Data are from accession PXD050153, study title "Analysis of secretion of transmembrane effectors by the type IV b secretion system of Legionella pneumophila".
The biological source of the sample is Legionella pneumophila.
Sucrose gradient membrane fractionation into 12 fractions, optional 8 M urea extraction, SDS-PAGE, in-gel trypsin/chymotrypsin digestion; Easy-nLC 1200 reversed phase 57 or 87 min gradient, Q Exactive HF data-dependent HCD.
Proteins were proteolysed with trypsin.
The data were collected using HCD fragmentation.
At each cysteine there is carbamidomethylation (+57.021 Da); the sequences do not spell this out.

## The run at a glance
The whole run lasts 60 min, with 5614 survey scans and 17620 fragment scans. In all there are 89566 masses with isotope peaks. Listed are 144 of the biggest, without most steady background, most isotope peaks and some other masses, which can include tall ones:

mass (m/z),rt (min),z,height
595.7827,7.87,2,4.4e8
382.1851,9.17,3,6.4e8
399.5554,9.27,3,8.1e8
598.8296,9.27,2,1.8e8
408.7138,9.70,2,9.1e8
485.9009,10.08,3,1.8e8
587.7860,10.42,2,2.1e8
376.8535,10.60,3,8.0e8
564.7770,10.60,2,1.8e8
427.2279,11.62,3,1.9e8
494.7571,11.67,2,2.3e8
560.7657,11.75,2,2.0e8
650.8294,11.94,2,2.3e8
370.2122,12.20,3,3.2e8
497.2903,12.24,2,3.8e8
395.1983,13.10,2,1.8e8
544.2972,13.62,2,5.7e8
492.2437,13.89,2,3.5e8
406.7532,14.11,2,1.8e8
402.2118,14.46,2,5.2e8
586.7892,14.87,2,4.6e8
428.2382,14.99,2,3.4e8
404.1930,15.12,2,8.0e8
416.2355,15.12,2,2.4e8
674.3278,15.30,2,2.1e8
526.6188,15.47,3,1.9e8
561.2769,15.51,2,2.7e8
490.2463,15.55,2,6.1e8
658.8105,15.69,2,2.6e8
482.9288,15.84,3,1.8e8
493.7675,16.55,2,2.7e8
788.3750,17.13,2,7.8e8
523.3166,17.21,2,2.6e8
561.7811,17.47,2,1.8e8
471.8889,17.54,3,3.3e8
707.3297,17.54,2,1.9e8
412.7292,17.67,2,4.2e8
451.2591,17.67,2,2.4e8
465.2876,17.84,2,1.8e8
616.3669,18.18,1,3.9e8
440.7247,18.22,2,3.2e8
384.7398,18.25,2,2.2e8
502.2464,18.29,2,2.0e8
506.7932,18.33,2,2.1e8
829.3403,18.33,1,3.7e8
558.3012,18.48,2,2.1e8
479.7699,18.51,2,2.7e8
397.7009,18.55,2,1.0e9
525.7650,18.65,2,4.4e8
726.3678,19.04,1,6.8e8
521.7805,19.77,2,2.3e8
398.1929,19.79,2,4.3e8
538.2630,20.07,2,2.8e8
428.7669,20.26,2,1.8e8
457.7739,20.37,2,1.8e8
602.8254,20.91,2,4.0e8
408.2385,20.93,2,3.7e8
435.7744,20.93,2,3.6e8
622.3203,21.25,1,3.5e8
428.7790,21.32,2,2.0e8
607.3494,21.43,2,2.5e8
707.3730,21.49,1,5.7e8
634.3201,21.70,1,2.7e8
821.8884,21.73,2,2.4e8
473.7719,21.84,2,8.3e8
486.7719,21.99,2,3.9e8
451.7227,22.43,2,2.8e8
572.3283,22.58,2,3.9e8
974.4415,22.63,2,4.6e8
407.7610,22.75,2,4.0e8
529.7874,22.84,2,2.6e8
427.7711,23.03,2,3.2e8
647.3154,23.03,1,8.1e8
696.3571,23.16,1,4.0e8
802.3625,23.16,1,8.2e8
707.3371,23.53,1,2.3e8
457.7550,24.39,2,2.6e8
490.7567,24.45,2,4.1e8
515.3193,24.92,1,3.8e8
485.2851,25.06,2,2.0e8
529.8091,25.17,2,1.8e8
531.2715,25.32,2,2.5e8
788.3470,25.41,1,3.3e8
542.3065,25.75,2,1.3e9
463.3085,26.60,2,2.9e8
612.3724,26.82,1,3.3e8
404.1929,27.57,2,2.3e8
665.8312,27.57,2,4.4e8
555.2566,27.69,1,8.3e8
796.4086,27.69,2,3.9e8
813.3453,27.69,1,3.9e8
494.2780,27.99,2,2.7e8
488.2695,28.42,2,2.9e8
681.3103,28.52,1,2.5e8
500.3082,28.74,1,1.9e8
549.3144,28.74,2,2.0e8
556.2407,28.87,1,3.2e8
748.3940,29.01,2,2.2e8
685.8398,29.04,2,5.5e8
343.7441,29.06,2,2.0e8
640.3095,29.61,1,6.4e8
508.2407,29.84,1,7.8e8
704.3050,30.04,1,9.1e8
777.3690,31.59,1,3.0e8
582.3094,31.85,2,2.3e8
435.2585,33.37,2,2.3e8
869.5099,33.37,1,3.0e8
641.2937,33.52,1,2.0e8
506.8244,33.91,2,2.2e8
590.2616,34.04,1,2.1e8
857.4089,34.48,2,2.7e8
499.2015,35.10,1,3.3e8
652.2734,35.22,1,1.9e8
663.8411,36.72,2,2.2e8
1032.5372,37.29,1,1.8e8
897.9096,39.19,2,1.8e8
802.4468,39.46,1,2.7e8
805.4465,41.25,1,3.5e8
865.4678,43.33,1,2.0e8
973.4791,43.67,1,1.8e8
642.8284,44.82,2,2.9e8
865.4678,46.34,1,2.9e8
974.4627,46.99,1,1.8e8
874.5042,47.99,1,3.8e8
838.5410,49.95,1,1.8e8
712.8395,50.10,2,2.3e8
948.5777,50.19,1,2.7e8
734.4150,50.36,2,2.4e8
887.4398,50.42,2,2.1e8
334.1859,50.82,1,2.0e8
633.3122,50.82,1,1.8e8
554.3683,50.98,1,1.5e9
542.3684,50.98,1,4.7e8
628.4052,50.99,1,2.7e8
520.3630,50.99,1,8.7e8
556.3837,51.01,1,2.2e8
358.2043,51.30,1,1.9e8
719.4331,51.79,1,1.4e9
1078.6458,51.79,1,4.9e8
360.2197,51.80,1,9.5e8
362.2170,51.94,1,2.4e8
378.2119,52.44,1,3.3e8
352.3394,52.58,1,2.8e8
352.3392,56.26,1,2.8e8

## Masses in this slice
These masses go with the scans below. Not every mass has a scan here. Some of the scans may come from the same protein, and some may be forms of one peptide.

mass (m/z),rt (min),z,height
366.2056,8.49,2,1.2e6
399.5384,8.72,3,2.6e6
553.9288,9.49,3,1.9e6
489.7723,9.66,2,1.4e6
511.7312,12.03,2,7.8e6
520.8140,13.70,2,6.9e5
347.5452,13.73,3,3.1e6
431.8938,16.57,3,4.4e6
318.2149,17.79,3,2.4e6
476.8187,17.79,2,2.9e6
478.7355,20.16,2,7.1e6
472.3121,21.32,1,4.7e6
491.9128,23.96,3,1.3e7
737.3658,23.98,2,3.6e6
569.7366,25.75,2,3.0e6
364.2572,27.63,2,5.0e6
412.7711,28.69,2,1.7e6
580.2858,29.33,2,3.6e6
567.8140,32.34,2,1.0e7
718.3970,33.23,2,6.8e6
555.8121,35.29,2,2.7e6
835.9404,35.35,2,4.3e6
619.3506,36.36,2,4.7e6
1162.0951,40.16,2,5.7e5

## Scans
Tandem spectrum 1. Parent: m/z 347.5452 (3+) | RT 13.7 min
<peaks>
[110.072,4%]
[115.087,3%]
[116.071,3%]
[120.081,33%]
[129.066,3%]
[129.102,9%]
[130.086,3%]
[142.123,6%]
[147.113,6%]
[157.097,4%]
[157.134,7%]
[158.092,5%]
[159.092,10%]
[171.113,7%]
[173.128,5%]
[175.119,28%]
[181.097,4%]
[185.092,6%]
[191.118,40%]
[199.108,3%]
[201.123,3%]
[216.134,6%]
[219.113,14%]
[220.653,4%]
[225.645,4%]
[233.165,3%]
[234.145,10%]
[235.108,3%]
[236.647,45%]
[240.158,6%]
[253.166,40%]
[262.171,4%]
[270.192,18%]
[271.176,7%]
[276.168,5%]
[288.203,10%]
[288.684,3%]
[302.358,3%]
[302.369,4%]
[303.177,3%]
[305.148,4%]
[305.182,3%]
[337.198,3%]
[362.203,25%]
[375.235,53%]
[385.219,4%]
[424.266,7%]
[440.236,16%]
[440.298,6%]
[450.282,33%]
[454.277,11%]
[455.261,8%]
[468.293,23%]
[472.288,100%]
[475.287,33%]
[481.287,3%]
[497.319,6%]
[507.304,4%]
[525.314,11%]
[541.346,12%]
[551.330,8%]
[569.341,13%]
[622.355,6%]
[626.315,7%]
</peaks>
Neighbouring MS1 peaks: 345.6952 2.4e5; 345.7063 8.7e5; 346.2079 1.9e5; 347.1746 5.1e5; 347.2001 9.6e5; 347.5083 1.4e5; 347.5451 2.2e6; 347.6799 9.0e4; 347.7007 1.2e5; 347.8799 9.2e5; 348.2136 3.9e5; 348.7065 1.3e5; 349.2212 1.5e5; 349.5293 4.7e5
Peaks accounted for:
  157.097 int PS-28
  158.092 y1-17
  171.113 int PT-28
  173.128 int SI-28
  175.119 y1
  181.097 int PT-18
  185.092 int PS
  199.108 int PT
  201.123 int SI
  225.645 b4-18(2+)
  236.647 y4(2+)
  253.166 b2-17
  270.192 b2
  271.176 y2-17
  276.168 b5-18(2+)
  288.203 y2
  375.235 y3
  440.298 a4
  450.282 b4-18
  454.277 y4-18
  455.261 y4-17
  468.293 b4
  472.288 y4
  541.346 a5
  551.330 b5-18
  569.341 b5
Proposed sequence: LRPTTPSIR (0.99)
Source protein: Type II secretion system protein E (lspE, I7I3L4)

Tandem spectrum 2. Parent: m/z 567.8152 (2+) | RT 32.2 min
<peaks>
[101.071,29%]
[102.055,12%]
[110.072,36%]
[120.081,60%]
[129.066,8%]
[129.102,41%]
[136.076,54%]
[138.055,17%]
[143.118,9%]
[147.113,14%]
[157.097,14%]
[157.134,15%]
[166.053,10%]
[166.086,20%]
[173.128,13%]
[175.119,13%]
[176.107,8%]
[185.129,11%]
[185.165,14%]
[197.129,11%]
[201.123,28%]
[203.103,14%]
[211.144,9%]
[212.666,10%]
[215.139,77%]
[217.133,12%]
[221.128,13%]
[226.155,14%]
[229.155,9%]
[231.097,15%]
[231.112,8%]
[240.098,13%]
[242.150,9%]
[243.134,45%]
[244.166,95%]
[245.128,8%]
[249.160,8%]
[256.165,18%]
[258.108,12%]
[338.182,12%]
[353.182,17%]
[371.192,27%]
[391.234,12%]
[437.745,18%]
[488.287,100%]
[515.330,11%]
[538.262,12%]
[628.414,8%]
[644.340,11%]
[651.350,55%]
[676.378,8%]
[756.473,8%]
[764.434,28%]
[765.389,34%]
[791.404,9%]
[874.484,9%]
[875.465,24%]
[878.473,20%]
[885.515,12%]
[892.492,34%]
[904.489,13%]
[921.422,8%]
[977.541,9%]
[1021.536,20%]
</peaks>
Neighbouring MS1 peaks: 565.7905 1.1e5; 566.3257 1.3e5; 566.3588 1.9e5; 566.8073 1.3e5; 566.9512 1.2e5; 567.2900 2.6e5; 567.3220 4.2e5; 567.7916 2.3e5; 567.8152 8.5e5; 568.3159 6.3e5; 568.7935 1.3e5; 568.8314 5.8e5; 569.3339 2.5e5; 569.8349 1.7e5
Peaks accounted for:
  101.071 Imm-Q
  102.055 Imm-E
  120.081 Imm-F
  129.102 y1-18
  136.076 Imm-Y
  147.113 y1
  215.139 a2
  217.133 int PF-28
  226.155 y2-18
  240.098 int EQ-18
  242.150 int QL
  243.134 b2
  244.166 y2
  245.128 int PF
  258.108 int EQ
  353.182 b3-18
  371.192 b3
  391.234 y3
  488.287 y4
  651.350 y5
  764.434 y6
  875.465 y7-17
  892.492 y7
  1021.536 y8
Proposed sequence: IEQLYPFPK (0.99)
Source protein: 2-oxoglutarate dehydrogenase E1 component (JBJ86_08275, A0AAN5PGQ1)

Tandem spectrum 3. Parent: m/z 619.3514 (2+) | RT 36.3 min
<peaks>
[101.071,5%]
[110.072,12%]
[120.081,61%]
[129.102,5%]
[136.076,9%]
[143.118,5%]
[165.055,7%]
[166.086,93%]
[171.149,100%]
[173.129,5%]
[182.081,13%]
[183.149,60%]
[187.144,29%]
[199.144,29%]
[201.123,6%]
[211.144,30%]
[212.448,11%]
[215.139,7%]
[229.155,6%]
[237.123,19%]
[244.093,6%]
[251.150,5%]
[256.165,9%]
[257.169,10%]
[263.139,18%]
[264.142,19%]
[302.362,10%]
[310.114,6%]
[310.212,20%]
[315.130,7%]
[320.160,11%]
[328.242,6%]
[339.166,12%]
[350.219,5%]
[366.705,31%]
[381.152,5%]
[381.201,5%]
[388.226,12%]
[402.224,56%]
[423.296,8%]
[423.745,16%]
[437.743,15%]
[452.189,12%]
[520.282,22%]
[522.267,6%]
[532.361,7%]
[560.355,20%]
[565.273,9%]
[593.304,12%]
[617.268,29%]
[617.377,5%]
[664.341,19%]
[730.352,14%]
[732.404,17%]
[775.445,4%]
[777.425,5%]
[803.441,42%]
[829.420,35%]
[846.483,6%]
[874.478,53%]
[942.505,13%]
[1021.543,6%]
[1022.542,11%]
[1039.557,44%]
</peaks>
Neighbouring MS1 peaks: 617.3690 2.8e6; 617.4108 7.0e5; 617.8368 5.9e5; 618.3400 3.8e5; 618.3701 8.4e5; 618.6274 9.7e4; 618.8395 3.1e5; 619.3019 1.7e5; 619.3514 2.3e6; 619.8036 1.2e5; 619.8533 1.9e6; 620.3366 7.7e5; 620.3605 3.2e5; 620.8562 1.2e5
Peaks accounted for:
  110.072 Imm-H
  120.081 Imm-F
  166.086 y1
  171.149 a2
  183.149 int PI-28
  199.144 b2
  211.144 int PI
  237.123 y2
  244.093 int GDA
  251.150 int IH
  310.114 int HGD
  310.212 int VPI
  315.130 int GDAA
  350.219 int VIH
  381.152 int HGDA
  423.296 int PIVI
  520.282 y10(2+)
  560.355 int PIVIH
  617.268 y6
  617.377 int PIVIHG
  730.352 y7
  829.420 y8
  942.505 y9
  1021.543 y10-18
  1039.557 y10
Proposed sequence: VVPIVIHGDAAF (0.99)
Source protein: 2-oxoglutarate dehydrogenase E1 component (JBJ86_08275, A0AAN5PGQ1)

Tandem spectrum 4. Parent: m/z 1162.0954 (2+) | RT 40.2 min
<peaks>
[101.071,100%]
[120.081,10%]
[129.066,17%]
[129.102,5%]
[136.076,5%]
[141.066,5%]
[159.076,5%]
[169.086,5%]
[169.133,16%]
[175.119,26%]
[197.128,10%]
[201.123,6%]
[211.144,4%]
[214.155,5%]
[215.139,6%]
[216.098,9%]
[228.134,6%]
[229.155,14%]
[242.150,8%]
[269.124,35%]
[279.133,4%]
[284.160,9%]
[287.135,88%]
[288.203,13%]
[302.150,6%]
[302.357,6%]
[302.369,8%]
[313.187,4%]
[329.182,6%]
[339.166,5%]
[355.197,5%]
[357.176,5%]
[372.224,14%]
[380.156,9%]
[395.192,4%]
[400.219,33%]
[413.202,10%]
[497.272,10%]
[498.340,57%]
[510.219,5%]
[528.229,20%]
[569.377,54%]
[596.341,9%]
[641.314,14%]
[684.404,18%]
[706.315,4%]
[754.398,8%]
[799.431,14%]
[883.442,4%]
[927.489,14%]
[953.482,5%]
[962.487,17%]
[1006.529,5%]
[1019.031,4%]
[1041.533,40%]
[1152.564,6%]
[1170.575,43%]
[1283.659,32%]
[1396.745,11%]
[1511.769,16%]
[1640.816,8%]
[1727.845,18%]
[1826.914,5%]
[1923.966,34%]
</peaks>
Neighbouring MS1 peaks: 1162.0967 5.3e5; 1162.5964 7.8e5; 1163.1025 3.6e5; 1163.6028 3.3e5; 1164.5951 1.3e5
Peaks accounted for:
  101.071 Imm-Q
  141.066 b2-18
  159.076 b2
  169.133 int PV-28
  175.119 y1
  197.128 int PV
  211.144 int LP
  214.155 int QL-28
  216.098 int SQ
  242.150 int QL
  269.124 b3-18
  284.160 int PVS
  287.135 b3
  288.203 y2
  329.182 int SQL
  339.166 int LEN-18
  357.176 int LEN
  372.224 a4
  400.219 b4
  413.202 int PVSE
  497.272 b5
  498.340 y4
  528.229 int PVSED
  569.377 y5
  596.341 b6
  641.314 int PVSEDL
  684.404 y6
  799.431 y7
  927.489 y8
  953.482 y17-18(2+)
  962.487 y17(2+)
  1019.031 y18(2+)
  1041.533 y9
  1152.564 y10-18
  1170.575 y10
  1283.659 y11
  1396.745 y12
  1511.769 y13
  1640.816 y14
  1727.845 y15
  1826.914 y16
  1923.966 y17
Proposed sequence: ASQLPVSEDLLENQDDAPIIR (0.99)
Source protein: Type II secretion system protein E (lspE, I7I3L4)

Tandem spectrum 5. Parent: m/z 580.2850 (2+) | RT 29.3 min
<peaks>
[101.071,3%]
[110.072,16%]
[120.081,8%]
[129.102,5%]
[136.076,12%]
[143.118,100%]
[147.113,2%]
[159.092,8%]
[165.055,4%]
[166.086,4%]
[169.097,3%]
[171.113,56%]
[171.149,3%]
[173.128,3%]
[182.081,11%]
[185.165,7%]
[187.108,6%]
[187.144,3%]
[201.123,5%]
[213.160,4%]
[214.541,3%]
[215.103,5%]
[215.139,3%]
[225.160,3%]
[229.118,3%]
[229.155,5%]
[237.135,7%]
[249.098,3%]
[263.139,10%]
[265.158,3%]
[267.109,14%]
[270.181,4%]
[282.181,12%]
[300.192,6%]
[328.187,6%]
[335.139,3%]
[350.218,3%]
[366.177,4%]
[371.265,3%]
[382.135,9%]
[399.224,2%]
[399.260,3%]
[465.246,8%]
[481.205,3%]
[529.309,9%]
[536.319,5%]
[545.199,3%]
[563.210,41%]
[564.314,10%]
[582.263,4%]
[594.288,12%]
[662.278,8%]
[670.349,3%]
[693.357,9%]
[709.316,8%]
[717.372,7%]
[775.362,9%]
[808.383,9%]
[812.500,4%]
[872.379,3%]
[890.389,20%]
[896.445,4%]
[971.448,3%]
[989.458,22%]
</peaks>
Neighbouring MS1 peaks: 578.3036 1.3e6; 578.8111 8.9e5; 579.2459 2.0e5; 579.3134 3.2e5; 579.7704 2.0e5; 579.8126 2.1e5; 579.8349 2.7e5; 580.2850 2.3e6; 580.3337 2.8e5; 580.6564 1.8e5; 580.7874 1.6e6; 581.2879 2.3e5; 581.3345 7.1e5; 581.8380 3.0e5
Peaks accounted for:
  110.072 Imm-H
  136.076 Imm-Y
  143.118 a2
  171.113 b2
  182.081 y1
  185.165 int LV-28
  187.108 int VD-28
  201.123 int DL-28
  213.160 int LV
  215.103 int VD
  229.118 int DL
  237.135 int VH
  249.098 int HE-18
  267.109 int HE
  270.181 b3
  328.187 int VDL
  350.218 int LVH
  366.177 int VHE
  382.135 int HED
  465.246 int DLVH
  481.205 int VHED
  545.199 y4-18
  563.210 y4
  662.278 y5
  775.362 y6
  872.379 y7-18
  890.389 y7
  971.448 y8-18
  989.458 y8
Proposed sequence: AVVDLVHEDY (0.99)
Source protein: 2-oxoglutarate dehydrogenase E1 component (JBJ86_08275, A0AAN5PGQ1)

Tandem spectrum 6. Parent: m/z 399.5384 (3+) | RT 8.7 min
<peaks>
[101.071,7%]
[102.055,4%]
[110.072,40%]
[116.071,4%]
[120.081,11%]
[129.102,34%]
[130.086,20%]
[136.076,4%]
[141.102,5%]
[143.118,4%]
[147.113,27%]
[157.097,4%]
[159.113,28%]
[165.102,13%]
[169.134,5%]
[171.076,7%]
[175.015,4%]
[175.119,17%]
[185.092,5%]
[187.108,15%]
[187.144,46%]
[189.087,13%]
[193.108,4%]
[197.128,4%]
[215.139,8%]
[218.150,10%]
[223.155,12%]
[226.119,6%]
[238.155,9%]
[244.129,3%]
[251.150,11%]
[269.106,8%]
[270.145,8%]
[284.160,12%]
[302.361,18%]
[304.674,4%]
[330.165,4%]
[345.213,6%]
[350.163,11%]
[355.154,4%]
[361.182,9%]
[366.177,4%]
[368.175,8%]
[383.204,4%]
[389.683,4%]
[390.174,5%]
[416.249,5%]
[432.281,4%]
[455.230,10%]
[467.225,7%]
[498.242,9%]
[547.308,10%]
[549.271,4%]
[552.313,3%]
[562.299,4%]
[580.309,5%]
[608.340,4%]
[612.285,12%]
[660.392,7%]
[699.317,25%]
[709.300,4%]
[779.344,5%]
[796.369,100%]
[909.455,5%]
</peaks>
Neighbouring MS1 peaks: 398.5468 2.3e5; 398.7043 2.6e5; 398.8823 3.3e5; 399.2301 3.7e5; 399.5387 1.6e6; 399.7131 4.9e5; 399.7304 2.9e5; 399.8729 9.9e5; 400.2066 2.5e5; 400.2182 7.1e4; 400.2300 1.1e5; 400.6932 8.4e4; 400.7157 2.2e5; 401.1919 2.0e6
Peaks accounted for:
  102.055 Imm-E
  110.072 Imm-H
  157.097 int PS-28
  159.113 a2
  171.076 int ST-18
  175.119 y1
  185.092 int PS
  187.108 b2
  187.144 int TL-28
  189.087 int ST
  197.128 int TL-18
  215.139 int TL
  270.145 b3-18
  350.163 y6(2+)
  361.182 y3
  389.683 y7-18(2+)
  390.174 y7-17(2+)
  455.230 y8(2+)
  498.242 y4
  549.271 y10(2+)
  612.285 y5
  699.317 y6
  779.344 y7-17
  796.369 y7
  909.455 y8
Proposed sequence: VSTLPSNHGER (0.99)
Source protein: Type II secretion system protein E (lspE, I7I3L4)

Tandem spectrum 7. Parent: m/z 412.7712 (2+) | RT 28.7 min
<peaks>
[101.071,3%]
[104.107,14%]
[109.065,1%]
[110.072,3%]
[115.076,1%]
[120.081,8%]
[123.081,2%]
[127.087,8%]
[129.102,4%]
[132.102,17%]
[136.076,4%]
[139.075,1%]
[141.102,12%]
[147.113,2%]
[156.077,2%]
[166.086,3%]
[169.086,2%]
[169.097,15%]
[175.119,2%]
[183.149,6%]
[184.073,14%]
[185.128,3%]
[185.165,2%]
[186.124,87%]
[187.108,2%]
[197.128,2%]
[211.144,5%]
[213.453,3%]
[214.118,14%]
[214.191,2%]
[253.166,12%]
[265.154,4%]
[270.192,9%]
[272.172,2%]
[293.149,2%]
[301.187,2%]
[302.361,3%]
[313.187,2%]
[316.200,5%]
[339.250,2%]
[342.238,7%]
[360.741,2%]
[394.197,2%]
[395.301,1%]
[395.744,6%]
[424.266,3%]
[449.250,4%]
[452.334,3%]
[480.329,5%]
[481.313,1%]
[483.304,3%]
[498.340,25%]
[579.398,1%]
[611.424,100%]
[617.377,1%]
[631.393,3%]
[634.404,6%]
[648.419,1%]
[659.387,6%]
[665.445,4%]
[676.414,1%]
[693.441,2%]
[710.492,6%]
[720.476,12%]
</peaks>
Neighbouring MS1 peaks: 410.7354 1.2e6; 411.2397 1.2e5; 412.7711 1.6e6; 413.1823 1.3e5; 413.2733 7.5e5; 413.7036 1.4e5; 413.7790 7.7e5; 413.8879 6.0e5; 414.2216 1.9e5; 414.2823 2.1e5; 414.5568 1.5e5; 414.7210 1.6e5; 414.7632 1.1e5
Peaks accounted for:
  132.102 y1
  183.149 int PI-28
  186.124 a2
  211.144 int PI
  214.118 b2
  270.192 int IR
  342.238 y3
  480.329 y4-18
  481.313 y4-17
  483.304 b4
  498.340 y4
  611.424 y5
  665.445 a6
  676.414 b6-17
  693.441 b6
  710.492 y6
Proposed sequence: NVIRPIL (0.98)
Source protein: Acyl-CoA desaturase (JBJ86_08145, A0AAN5T0T0)

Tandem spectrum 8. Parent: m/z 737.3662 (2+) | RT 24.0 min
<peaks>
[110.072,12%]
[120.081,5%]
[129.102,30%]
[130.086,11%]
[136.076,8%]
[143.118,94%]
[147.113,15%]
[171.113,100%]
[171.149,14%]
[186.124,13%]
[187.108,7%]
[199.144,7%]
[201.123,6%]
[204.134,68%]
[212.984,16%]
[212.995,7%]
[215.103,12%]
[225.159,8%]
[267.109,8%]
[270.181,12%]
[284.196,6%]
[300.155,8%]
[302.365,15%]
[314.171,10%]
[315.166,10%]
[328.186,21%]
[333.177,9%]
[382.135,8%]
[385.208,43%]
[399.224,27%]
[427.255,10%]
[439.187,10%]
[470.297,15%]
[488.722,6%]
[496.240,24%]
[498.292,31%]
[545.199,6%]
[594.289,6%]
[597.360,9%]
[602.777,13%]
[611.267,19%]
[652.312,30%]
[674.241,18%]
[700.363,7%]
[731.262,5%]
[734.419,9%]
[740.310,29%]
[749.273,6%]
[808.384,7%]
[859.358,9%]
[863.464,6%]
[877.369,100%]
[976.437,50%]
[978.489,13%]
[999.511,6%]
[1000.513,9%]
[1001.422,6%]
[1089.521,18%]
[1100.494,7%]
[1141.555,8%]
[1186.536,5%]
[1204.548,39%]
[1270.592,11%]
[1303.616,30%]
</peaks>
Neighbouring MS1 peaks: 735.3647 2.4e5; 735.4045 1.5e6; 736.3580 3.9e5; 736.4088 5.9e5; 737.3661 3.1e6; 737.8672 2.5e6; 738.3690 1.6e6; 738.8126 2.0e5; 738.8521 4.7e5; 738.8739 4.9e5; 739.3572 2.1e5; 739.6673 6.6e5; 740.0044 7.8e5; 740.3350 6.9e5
Compared with scan 5, the neutral mass is about 314.16 Da heavier. Recurring here: that scan's b2 and b3. Shifted by that mass: that scan's y1 to 496.240 (y4 here), y4 to 877.369 (y7 here), y5 to 976.437 (y8 here), y6 to 1089.521 (y9 here), y7 to 1204.548 (y10 here).
Peaks accounted for:
  110.072 Imm-H
  129.102 y1-18
  130.086 y1-17
  136.076 Imm-Y
  143.118 a2
  147.113 y1
  171.113 b2
  171.149 int VV-28
  186.124 y2-18
  187.108 y2-17
  199.144 int VV
  204.134 y2
  215.103 int VD
  267.109 int HE
  270.181 b3
  314.171 int VVD
  315.166 y3-18
  328.186 int VDL
  333.177 y3
  382.135 int HED
  385.208 b4
  427.255 int VVDL
  439.187 y7(2+)
  470.297 a5
  488.722 y8(2+)
  496.240 y4
  498.292 b5
  545.199 int HEDY
  597.360 b6
  602.777 y10(2+)
  611.267 y5
  652.312 y11(2+)
  734.419 b7
  740.310 y6
  859.358 y7-18
  863.464 b8
  877.369 y7
  976.437 y8
  978.489 b9
  1089.521 y9
  1141.555 b10
  1186.536 y10-18
  1204.548 y10
  1270.592 b11
  1303.616 y11
Proposed sequence: AVVDLVHEDYEGK (0.99)
Source protein: 2-oxoglutarate dehydrogenase E1 component (JBJ86_08275, A0AAN5PGQ1)

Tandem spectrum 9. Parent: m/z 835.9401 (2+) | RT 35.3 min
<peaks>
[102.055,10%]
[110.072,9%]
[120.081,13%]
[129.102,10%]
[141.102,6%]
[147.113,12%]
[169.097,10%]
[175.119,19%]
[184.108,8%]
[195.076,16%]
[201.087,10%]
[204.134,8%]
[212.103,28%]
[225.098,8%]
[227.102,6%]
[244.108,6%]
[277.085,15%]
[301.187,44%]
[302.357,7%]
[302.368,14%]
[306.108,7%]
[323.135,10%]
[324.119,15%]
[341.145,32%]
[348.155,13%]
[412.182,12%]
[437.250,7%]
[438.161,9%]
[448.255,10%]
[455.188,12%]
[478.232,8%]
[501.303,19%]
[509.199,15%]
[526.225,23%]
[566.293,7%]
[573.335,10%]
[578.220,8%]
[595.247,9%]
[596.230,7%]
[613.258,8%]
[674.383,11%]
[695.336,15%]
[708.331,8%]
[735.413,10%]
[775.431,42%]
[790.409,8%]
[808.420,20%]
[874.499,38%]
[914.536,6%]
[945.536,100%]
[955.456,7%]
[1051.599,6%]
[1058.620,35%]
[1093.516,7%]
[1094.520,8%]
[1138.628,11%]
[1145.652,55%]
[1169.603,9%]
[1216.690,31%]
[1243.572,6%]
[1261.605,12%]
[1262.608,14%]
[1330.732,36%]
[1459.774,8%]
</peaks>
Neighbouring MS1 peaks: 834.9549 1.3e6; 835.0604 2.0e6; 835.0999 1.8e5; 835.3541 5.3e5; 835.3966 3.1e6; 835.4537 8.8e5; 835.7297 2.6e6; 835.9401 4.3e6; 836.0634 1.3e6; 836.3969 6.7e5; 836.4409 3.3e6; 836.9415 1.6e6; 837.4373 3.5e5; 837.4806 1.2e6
Peaks accounted for:
  102.055 Imm-E
  175.119 y1
  184.108 a2
  195.076 b2-17
  212.103 b2
  227.102 int PE
  323.135 b3-18
  324.119 b3-17
  341.145 b3
  412.182 int PENA
  438.161 b4-17
  455.188 b4
  509.199 b5-17
  526.225 b5
  573.335 y5
  595.247 b6-18
  596.230 b6-17
  613.258 b6
  674.383 y6
  708.331 b7-18
  775.431 y7
  874.499 y8
  945.536 y9
  1058.620 y10
  1145.652 y11
  1216.690 y12
  1330.732 y13
  1459.774 y14
Proposed sequence: NPENASIAVTTGLLDR (0.99)
Source protein: Protease HtpX (htpX, Q5ZZ31)
Apparently also in the isolation window: HSVIEEIM(ox)EASPATSAEQEFPGK, 3+, precursor 835.06. Ions: y1 147.113, y2 204.134, b2 225.098, y3 301.187, b4 437.250, y4 448.255, b5 566.293, b6 695.336, b7 808.420, b8 955.456, y10 1093.516, y12 1261.605

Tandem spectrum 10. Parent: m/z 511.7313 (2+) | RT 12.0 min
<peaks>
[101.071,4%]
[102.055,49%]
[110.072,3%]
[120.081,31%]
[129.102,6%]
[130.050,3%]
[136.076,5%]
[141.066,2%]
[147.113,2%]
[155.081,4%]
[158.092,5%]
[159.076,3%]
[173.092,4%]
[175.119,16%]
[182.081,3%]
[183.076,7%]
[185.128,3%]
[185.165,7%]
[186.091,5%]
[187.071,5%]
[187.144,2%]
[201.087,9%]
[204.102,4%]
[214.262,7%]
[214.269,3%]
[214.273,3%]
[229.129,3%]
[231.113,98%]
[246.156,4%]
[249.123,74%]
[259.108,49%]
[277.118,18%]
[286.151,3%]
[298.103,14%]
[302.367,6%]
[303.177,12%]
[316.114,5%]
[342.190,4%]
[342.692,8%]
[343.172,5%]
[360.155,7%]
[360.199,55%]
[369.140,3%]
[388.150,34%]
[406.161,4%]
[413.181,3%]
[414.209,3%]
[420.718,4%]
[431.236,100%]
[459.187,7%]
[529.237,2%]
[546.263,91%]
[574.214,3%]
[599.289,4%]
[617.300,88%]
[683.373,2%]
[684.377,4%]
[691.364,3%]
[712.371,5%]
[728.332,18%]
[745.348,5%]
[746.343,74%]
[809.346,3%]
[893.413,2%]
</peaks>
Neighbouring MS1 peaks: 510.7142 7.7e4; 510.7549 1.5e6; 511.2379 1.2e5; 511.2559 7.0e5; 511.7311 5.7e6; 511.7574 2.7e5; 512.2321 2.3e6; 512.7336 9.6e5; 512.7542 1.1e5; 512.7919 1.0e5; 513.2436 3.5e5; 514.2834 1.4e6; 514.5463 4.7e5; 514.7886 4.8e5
Peaks accounted for:
  102.055 a1
  120.081 Imm-F
  158.092 y1-17
  159.076 int AD-28
  173.092 int EA-28
  175.119 y1
  183.076 int EA-18
  187.071 int AD
  201.087 int EA
  229.129 y2-17
  246.156 y2
  249.123 a2
  259.108 b2-18
  277.118 b2
  286.151 y3-17
  298.103 int EAD-18
  303.177 y3
  316.114 int EAD
  342.190 y4-18
  343.172 y4-17
  360.199 y4
  388.150 b3-18
  406.161 b3
  414.209 y5-17
  431.236 y5
  459.187 b4-18
  529.237 y6-17
  546.263 y6
  574.214 b5-18
  599.289 y7-18
  617.300 y7
  728.332 y8-18
  746.343 y8
  893.413 y9
Proposed sequence: EFEADAGGAR (0.99)
Source protein: Protease HtpX (htpX, Q5ZZ31)

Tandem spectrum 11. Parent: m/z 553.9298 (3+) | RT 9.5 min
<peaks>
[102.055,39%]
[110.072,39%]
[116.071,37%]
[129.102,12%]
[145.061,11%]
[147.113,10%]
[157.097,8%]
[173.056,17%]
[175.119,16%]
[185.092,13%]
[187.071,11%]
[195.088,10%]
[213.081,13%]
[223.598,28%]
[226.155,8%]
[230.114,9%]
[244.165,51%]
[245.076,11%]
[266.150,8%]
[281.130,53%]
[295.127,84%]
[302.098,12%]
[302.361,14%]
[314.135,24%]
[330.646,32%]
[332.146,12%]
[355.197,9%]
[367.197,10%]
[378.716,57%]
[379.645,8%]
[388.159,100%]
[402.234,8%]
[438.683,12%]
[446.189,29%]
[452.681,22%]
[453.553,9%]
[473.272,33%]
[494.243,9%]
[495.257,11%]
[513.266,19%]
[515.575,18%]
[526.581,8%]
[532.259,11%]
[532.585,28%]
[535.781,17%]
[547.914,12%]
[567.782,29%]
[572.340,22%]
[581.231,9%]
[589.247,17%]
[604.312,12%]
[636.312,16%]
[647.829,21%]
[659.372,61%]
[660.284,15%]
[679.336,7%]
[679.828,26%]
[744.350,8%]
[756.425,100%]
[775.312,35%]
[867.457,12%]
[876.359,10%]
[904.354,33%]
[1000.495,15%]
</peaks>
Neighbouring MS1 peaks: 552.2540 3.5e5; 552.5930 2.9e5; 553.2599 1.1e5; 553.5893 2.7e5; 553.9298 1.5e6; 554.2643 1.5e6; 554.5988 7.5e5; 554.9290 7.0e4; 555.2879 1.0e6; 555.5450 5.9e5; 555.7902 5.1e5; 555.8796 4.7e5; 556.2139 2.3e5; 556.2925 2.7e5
Peaks accounted for:
  102.055 Imm-E
  110.072 Imm-H
  129.102 y1-18
  147.113 y1
  157.097 int PS-28
  185.092 int PS
  187.071 int AD
  195.088 b2
  223.598 b4(2+)
  226.155 y2-18
  230.114 int TQ
  244.165 y2
  245.076 int DE
  295.127 b5(2+)
  314.135 b3-18
  330.646 b6(2+)
  332.146 b3
  355.197 y3-17
  378.716 y7(2+)
  379.645 b7-17(2+)
  388.159 b7(2+)
  446.189 b4
  452.681 b8(2+)
  473.272 y4
  513.266 int PSVTQ
  572.340 y5
  589.247 b5
  659.372 y6
  660.284 b6
  756.425 y7
  775.312 b7
  867.457 y8-18
  876.359 a8
  904.354 b8
  1000.495 y9
Proposed sequence: HGHNE(me)ADEPSVTQPK (0.90)
Source protein: 2-oxoglutarate dehydrogenase E1 component (JBJ86_08275, A0AAN5PGQ1)

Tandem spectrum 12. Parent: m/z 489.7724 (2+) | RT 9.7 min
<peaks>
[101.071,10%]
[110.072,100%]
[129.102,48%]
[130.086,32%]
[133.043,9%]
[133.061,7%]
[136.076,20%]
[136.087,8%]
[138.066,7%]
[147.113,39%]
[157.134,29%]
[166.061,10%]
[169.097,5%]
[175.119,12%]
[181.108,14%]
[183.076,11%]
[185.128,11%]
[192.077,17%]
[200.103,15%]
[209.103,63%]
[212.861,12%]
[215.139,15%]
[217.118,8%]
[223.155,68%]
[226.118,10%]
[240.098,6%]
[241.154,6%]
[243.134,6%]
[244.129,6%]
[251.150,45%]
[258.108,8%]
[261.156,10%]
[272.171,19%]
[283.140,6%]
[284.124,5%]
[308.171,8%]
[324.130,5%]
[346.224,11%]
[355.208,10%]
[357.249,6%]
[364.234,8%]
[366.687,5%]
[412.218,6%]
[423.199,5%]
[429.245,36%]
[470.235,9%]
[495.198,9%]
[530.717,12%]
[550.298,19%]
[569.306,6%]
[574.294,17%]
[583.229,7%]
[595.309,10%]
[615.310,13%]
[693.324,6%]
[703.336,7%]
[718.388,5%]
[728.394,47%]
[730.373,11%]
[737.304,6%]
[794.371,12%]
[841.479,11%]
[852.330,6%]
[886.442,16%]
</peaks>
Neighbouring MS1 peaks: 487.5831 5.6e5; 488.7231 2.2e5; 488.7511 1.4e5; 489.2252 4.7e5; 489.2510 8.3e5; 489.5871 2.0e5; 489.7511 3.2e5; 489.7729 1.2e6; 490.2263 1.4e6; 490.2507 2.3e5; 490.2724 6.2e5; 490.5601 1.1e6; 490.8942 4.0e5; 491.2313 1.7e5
Peaks accounted for: no ion series assigned
Proposed sequence: unidentified

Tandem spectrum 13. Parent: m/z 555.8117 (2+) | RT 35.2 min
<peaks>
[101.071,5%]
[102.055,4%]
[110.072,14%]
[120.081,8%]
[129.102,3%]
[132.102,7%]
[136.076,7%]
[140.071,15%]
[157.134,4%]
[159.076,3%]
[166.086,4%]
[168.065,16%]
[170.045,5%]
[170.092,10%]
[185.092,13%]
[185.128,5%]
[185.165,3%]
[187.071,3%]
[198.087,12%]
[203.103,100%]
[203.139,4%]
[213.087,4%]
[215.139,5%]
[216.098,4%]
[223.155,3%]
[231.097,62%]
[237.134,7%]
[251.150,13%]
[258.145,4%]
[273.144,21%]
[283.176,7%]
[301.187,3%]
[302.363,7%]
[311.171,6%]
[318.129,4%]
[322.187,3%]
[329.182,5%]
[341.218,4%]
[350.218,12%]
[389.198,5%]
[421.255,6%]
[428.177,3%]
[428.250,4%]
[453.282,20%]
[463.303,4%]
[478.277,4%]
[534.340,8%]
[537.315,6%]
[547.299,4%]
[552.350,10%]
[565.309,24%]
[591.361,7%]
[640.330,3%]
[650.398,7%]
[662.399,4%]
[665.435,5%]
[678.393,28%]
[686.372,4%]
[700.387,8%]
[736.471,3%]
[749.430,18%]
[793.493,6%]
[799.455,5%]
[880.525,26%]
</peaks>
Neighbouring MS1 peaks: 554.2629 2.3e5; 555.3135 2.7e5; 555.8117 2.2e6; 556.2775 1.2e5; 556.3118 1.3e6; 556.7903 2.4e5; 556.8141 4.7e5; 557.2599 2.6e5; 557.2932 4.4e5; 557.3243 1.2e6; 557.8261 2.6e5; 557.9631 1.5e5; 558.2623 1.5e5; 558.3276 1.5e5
Peaks accounted for:
  102.055 Imm-E
  110.072 Imm-H
  132.102 y1
  185.128 y2-18
  198.087 int SGA-18
  203.103 a2
  203.139 y2
  213.087 b2-18
  216.098 int SGA
  223.155 int HL-28
  231.097 b2
  237.134 int VH
  251.150 int HL
  318.129 b3
  322.187 int HLA
  329.182 int SGAI
  341.218 int GAIV
  350.218 int IVH
  389.198 b8-18(2+)
  421.255 int AIVH
  428.177 b5-18
  453.282 y4
  463.303 int IVHL
  547.299 parent-17(2+)
  552.350 y5
  640.330 b7-18
  665.435 y6
  736.471 y7
  793.493 y8
  880.525 y9
Proposed sequence: TESGAIVHLAL (0.99)
Source protein: 2-oxoglutarate dehydrogenase E1 component (JBJ86_08275, A0AAN5PGQ1)

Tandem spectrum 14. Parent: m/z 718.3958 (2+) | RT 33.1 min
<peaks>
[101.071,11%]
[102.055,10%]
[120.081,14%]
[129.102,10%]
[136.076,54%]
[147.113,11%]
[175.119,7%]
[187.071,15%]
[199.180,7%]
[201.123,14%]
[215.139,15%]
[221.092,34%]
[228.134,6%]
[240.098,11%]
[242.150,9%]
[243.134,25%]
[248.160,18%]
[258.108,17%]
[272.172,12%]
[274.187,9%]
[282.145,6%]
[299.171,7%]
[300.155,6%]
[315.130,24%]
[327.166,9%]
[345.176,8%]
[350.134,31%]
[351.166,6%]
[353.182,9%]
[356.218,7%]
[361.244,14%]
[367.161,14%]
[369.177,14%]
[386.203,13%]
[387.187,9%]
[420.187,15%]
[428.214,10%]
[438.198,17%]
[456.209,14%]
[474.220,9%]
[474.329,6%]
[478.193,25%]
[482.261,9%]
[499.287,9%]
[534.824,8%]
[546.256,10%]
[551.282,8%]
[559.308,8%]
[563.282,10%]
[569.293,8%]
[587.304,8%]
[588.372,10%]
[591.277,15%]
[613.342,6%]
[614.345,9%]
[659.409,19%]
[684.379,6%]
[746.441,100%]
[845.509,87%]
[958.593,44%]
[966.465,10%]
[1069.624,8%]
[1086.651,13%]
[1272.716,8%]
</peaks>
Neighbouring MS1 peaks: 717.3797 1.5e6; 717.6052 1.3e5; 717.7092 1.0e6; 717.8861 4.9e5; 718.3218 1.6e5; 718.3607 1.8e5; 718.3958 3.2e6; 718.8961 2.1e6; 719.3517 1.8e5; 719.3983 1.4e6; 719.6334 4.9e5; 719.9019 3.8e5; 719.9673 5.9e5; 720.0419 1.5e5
Peaks accounted for:
  101.071 Imm-Q
  102.055 Imm-E
  129.102 y1-18
  136.076 Imm-Y
  147.113 y1
  187.071 int GE
  215.139 int LT
  221.092 b2
  228.134 int NL
  240.098 int EQ-18
  242.150 int QL
  248.160 y2
  258.108 int EQ
  299.171 int ANL
  315.130 int GEQ
  350.134 b3
  361.244 y3
  386.203 int SANL
  428.214 int GEQL
  474.329 y4
  478.193 b4
  534.824 y10-18(2+)
  563.282 a5
  588.372 y5
  591.277 b5
  659.409 y6
  746.441 y7
  845.509 y8
  958.593 y9
  1069.624 y10-17
  1086.651 y10
  1272.716 y12
Proposed sequence: YGEQLVSANLLTK (0.99)
Source protein: 2-oxoglutarate dehydrogenase E1 component (JBJ86_08275, A0AAN5PGQ1)

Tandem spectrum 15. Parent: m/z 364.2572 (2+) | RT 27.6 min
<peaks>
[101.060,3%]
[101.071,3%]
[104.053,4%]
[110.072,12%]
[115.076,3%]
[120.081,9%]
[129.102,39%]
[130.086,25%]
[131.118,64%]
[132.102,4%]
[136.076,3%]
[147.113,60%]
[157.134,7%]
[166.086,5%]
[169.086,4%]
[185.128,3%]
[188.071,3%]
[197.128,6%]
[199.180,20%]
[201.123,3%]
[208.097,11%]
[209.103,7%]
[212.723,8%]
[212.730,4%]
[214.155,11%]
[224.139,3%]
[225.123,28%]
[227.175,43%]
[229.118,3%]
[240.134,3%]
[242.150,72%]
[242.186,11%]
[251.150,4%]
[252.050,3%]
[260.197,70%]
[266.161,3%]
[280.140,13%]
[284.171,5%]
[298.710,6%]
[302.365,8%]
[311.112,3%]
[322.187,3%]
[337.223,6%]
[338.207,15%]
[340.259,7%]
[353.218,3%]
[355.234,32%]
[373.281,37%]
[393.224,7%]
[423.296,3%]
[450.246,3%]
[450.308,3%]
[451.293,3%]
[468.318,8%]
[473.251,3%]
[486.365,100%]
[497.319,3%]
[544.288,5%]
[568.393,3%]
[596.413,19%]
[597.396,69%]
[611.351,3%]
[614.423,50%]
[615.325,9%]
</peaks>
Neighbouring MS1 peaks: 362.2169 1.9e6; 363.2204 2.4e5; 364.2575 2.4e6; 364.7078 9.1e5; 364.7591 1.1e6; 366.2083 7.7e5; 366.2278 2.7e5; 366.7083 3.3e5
Peaks accounted for:
  129.102 y1-18
  130.086 y1-17
  147.113 y1
  157.134 a2
  185.128 b2
  242.150 int AVA
  242.186 y2-18
  260.197 y2
  337.223 b4-18
  355.234 b4
  373.281 y3
  450.308 b5-18
  468.318 b5
  597.396 y6-17
  614.423 y6
Proposed sequence: LAVALLK (0.80)
Source protein: DNA 3'-5' helicase (I8Y58_002485, A0AAN5KSU7), if the peptide is right

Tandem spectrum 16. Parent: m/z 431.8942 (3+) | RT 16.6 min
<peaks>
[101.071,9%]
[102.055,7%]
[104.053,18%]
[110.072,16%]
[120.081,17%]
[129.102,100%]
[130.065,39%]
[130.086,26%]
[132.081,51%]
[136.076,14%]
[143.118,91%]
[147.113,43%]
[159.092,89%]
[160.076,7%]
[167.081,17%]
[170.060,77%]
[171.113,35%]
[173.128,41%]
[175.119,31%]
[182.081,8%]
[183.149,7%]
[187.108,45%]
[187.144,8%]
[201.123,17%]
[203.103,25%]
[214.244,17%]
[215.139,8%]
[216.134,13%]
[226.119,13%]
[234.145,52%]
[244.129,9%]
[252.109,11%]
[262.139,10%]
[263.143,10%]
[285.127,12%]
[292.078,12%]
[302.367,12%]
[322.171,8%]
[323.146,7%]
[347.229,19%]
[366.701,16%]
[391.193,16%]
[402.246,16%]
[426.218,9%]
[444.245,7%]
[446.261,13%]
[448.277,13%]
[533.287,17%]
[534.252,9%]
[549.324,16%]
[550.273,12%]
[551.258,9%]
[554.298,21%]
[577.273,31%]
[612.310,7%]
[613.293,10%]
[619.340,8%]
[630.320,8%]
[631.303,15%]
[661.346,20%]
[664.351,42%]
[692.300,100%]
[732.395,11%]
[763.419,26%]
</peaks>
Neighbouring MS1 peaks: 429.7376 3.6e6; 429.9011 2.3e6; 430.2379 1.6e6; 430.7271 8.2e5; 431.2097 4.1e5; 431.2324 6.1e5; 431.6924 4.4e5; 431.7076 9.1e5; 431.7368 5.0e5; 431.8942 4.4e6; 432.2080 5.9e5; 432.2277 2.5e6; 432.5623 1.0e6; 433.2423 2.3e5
Peaks accounted for:
  129.102 y1-18
  130.086 y1-17
  147.113 y1
  159.092 Imm-W
  216.134 y2-18
  234.145 y2
  347.229 y3
  426.218 parent-17(3+)
  444.245 int TDKV
  446.261 y8(2+)
  448.277 y4
  549.324 y5
  554.298 y10(2+)
  612.310 b5-18
  613.293 b5-17
  630.320 b5
  664.351 y6
  763.419 y7
Proposed sequence: WTDKVDTTISK (0.99)
Source protein: 2-oxoglutarate dehydrogenase E1 component (JBJ86_08275, A0AAN5PGQ1)

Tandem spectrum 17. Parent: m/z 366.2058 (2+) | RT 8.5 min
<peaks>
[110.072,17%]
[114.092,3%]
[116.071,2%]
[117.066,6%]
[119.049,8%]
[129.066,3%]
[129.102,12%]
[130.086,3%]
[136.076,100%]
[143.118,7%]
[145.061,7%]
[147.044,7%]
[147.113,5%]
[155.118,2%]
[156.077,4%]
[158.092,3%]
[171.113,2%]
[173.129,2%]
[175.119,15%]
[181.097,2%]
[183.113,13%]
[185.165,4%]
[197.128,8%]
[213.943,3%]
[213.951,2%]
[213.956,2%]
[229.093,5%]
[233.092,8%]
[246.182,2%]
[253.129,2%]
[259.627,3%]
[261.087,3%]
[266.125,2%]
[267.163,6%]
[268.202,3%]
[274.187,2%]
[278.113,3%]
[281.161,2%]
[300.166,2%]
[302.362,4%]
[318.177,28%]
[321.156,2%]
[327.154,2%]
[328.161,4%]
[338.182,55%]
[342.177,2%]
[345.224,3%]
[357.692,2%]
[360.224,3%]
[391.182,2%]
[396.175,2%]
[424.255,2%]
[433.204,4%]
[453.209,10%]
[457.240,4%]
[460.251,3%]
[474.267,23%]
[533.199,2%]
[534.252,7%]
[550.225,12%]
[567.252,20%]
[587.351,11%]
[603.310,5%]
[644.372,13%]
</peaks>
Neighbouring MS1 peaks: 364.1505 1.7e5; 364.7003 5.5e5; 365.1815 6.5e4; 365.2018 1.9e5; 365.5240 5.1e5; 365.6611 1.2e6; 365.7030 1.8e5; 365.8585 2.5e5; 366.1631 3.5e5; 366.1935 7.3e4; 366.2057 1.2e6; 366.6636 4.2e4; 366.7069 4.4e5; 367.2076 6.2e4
Peaks accounted for:
  117.066 a2
  129.102 y1-18
  130.086 y1-17
  145.061 b2
  147.113 y1
  246.182 y2
  357.692 parent-17(2+)
  360.224 y3
  457.240 y4-17
  474.267 y4
  587.351 y5
  644.372 y6
Proposed sequence: SGINNVK (0.99)
Source protein: 2-oxoglutarate dehydrogenase E1 component (JBJ86_08275, A0AAN5PGQ1)

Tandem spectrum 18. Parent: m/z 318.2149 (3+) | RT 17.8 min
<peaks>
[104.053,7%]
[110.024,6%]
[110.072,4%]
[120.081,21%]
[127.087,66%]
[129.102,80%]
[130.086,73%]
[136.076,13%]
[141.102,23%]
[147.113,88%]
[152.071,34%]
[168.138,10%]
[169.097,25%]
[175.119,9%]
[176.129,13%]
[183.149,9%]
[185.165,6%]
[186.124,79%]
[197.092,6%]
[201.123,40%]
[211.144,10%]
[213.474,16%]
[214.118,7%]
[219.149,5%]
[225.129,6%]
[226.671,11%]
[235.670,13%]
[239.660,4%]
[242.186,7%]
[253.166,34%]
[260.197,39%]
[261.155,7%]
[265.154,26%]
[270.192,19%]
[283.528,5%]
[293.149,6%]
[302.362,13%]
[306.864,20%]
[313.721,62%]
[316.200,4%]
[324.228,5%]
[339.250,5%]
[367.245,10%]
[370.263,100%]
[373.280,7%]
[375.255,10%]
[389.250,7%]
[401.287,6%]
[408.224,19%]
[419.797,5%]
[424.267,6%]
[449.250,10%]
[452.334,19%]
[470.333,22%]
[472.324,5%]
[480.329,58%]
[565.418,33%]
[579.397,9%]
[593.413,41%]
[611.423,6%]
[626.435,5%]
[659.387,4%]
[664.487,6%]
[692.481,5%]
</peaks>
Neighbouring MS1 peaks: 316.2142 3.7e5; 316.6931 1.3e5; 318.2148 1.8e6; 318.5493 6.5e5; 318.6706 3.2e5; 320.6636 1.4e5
Relative to scan 7, this peptide measures about 128.10 Da heavier. Shared peaks include that scan's b2. Moved by the same mass: scan 7's y1 to 260.197 (y2 here), y3 to 470.333 (y4 here), y4 to 626.435 (y5 here).
Peaks accounted for:
  129.102 y1-18
  130.086 y1-17
  147.113 y1
  186.124 a2
  197.092 b2-17
  214.118 b2
  235.670 y4(2+)
  242.186 y2-18
  260.197 y2
  313.721 y5(2+)
  324.228 int PIL
  367.245 int IRP
  370.263 y6(2+)
  373.280 y3
  419.797 y7(2+)
  470.333 y4
  480.329 int IRPI
  626.435 y5
Proposed sequence: NVIRPILK (0.99)
Source protein: Acyl-CoA desaturase (JBJ86_08145, A0AAN5T0T0)

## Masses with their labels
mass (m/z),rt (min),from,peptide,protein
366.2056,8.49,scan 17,SGINNVK,2-oxoglutarate dehydrogenase E1 component (A0AAN5PGQ1)
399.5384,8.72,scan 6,VSTLPSNHGER,lspE
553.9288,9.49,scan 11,HGHNE(me)ADEPSVTQPK,2-oxoglutarate dehydrogenase E1 component (A0AAN5PGQ1)
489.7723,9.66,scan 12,unknown,-
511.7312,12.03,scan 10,EFEADAGGAR,htpX
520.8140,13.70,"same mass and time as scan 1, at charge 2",LRPTTPSIR,lspE
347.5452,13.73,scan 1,LRPTTPSIR,lspE
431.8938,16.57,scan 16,WTDKVDTTISK,2-oxoglutarate dehydrogenase E1 component (A0AAN5PGQ1)
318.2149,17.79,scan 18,NVIRPILK,Acyl-CoA desaturase (A0AAN5T0T0)
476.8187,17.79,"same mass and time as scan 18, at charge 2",NVIRPILK,Acyl-CoA desaturase (A0AAN5T0T0)
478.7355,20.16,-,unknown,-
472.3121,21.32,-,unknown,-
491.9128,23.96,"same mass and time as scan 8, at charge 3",AVVDLVHEDYEGK,2-oxoglutarate dehydrogenase E1 component (A0AAN5PGQ1)
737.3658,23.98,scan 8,AVVDLVHEDYEGK,2-oxoglutarate dehydrogenase E1 component (A0AAN5PGQ1)
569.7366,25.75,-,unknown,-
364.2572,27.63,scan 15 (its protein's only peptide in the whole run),LAVALLK (uncertain),"DNA 3'-5' helicase (A0AAN5KSU7), if the peptide is right (rests on one peptide)"
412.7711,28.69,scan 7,NVIRPIL,Acyl-CoA desaturase (A0AAN5T0T0)
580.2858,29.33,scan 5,AVVDLVHEDY,2-oxoglutarate dehydrogenase E1 component (A0AAN5PGQ1)
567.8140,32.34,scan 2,IEQLYPFPK,2-oxoglutarate dehydrogenase E1 component (A0AAN5PGQ1)
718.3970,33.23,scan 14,YGEQLVSANLLTK,2-oxoglutarate dehydrogenase E1 component (A0AAN5PGQ1)
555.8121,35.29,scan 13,TESGAIVHLAL,2-oxoglutarate dehydrogenase E1 component (A0AAN5PGQ1)
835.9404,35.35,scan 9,NPENASIAVTTGLLDR,htpX
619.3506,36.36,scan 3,VVPIVIHGDAAF,2-oxoglutarate dehydrogenase E1 component (A0AAN5PGQ1)
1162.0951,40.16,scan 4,ASQLPVSEDLLENQDDAPIIR,lspE

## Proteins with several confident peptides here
- Scans 1, 4 and 6: 3 peptides of Type II secretion system protein E (lspE, I7I3L4). These scans cover residues 95-115, 201-211 and 462-470 of its 494 residues.
- Scans 2, 3, 5, 8, 11, 13, 14, 16 and 17: 9 peptides of 2-oxoglutarate dehydrogenase E1 component (JBJ86_08275, A0AAN5PGQ1). These scans cover residues 252-258, 312-322, 356-367, 465-479, 494-506, 525-537, 550-560 and 855-863 of its 944 residues.
- Scans 7 and 18: 2 peptides of Acyl-CoA desaturase (JBJ86_08145, A0AAN5T0T0). These scans cover residues 280-287 of its 395 residues.
- Scans 9 and 10: 2 peptides of Protease HtpX (htpX, Q5ZZ31). These scans cover residues 102-117 and 203-212 of its 280 residues.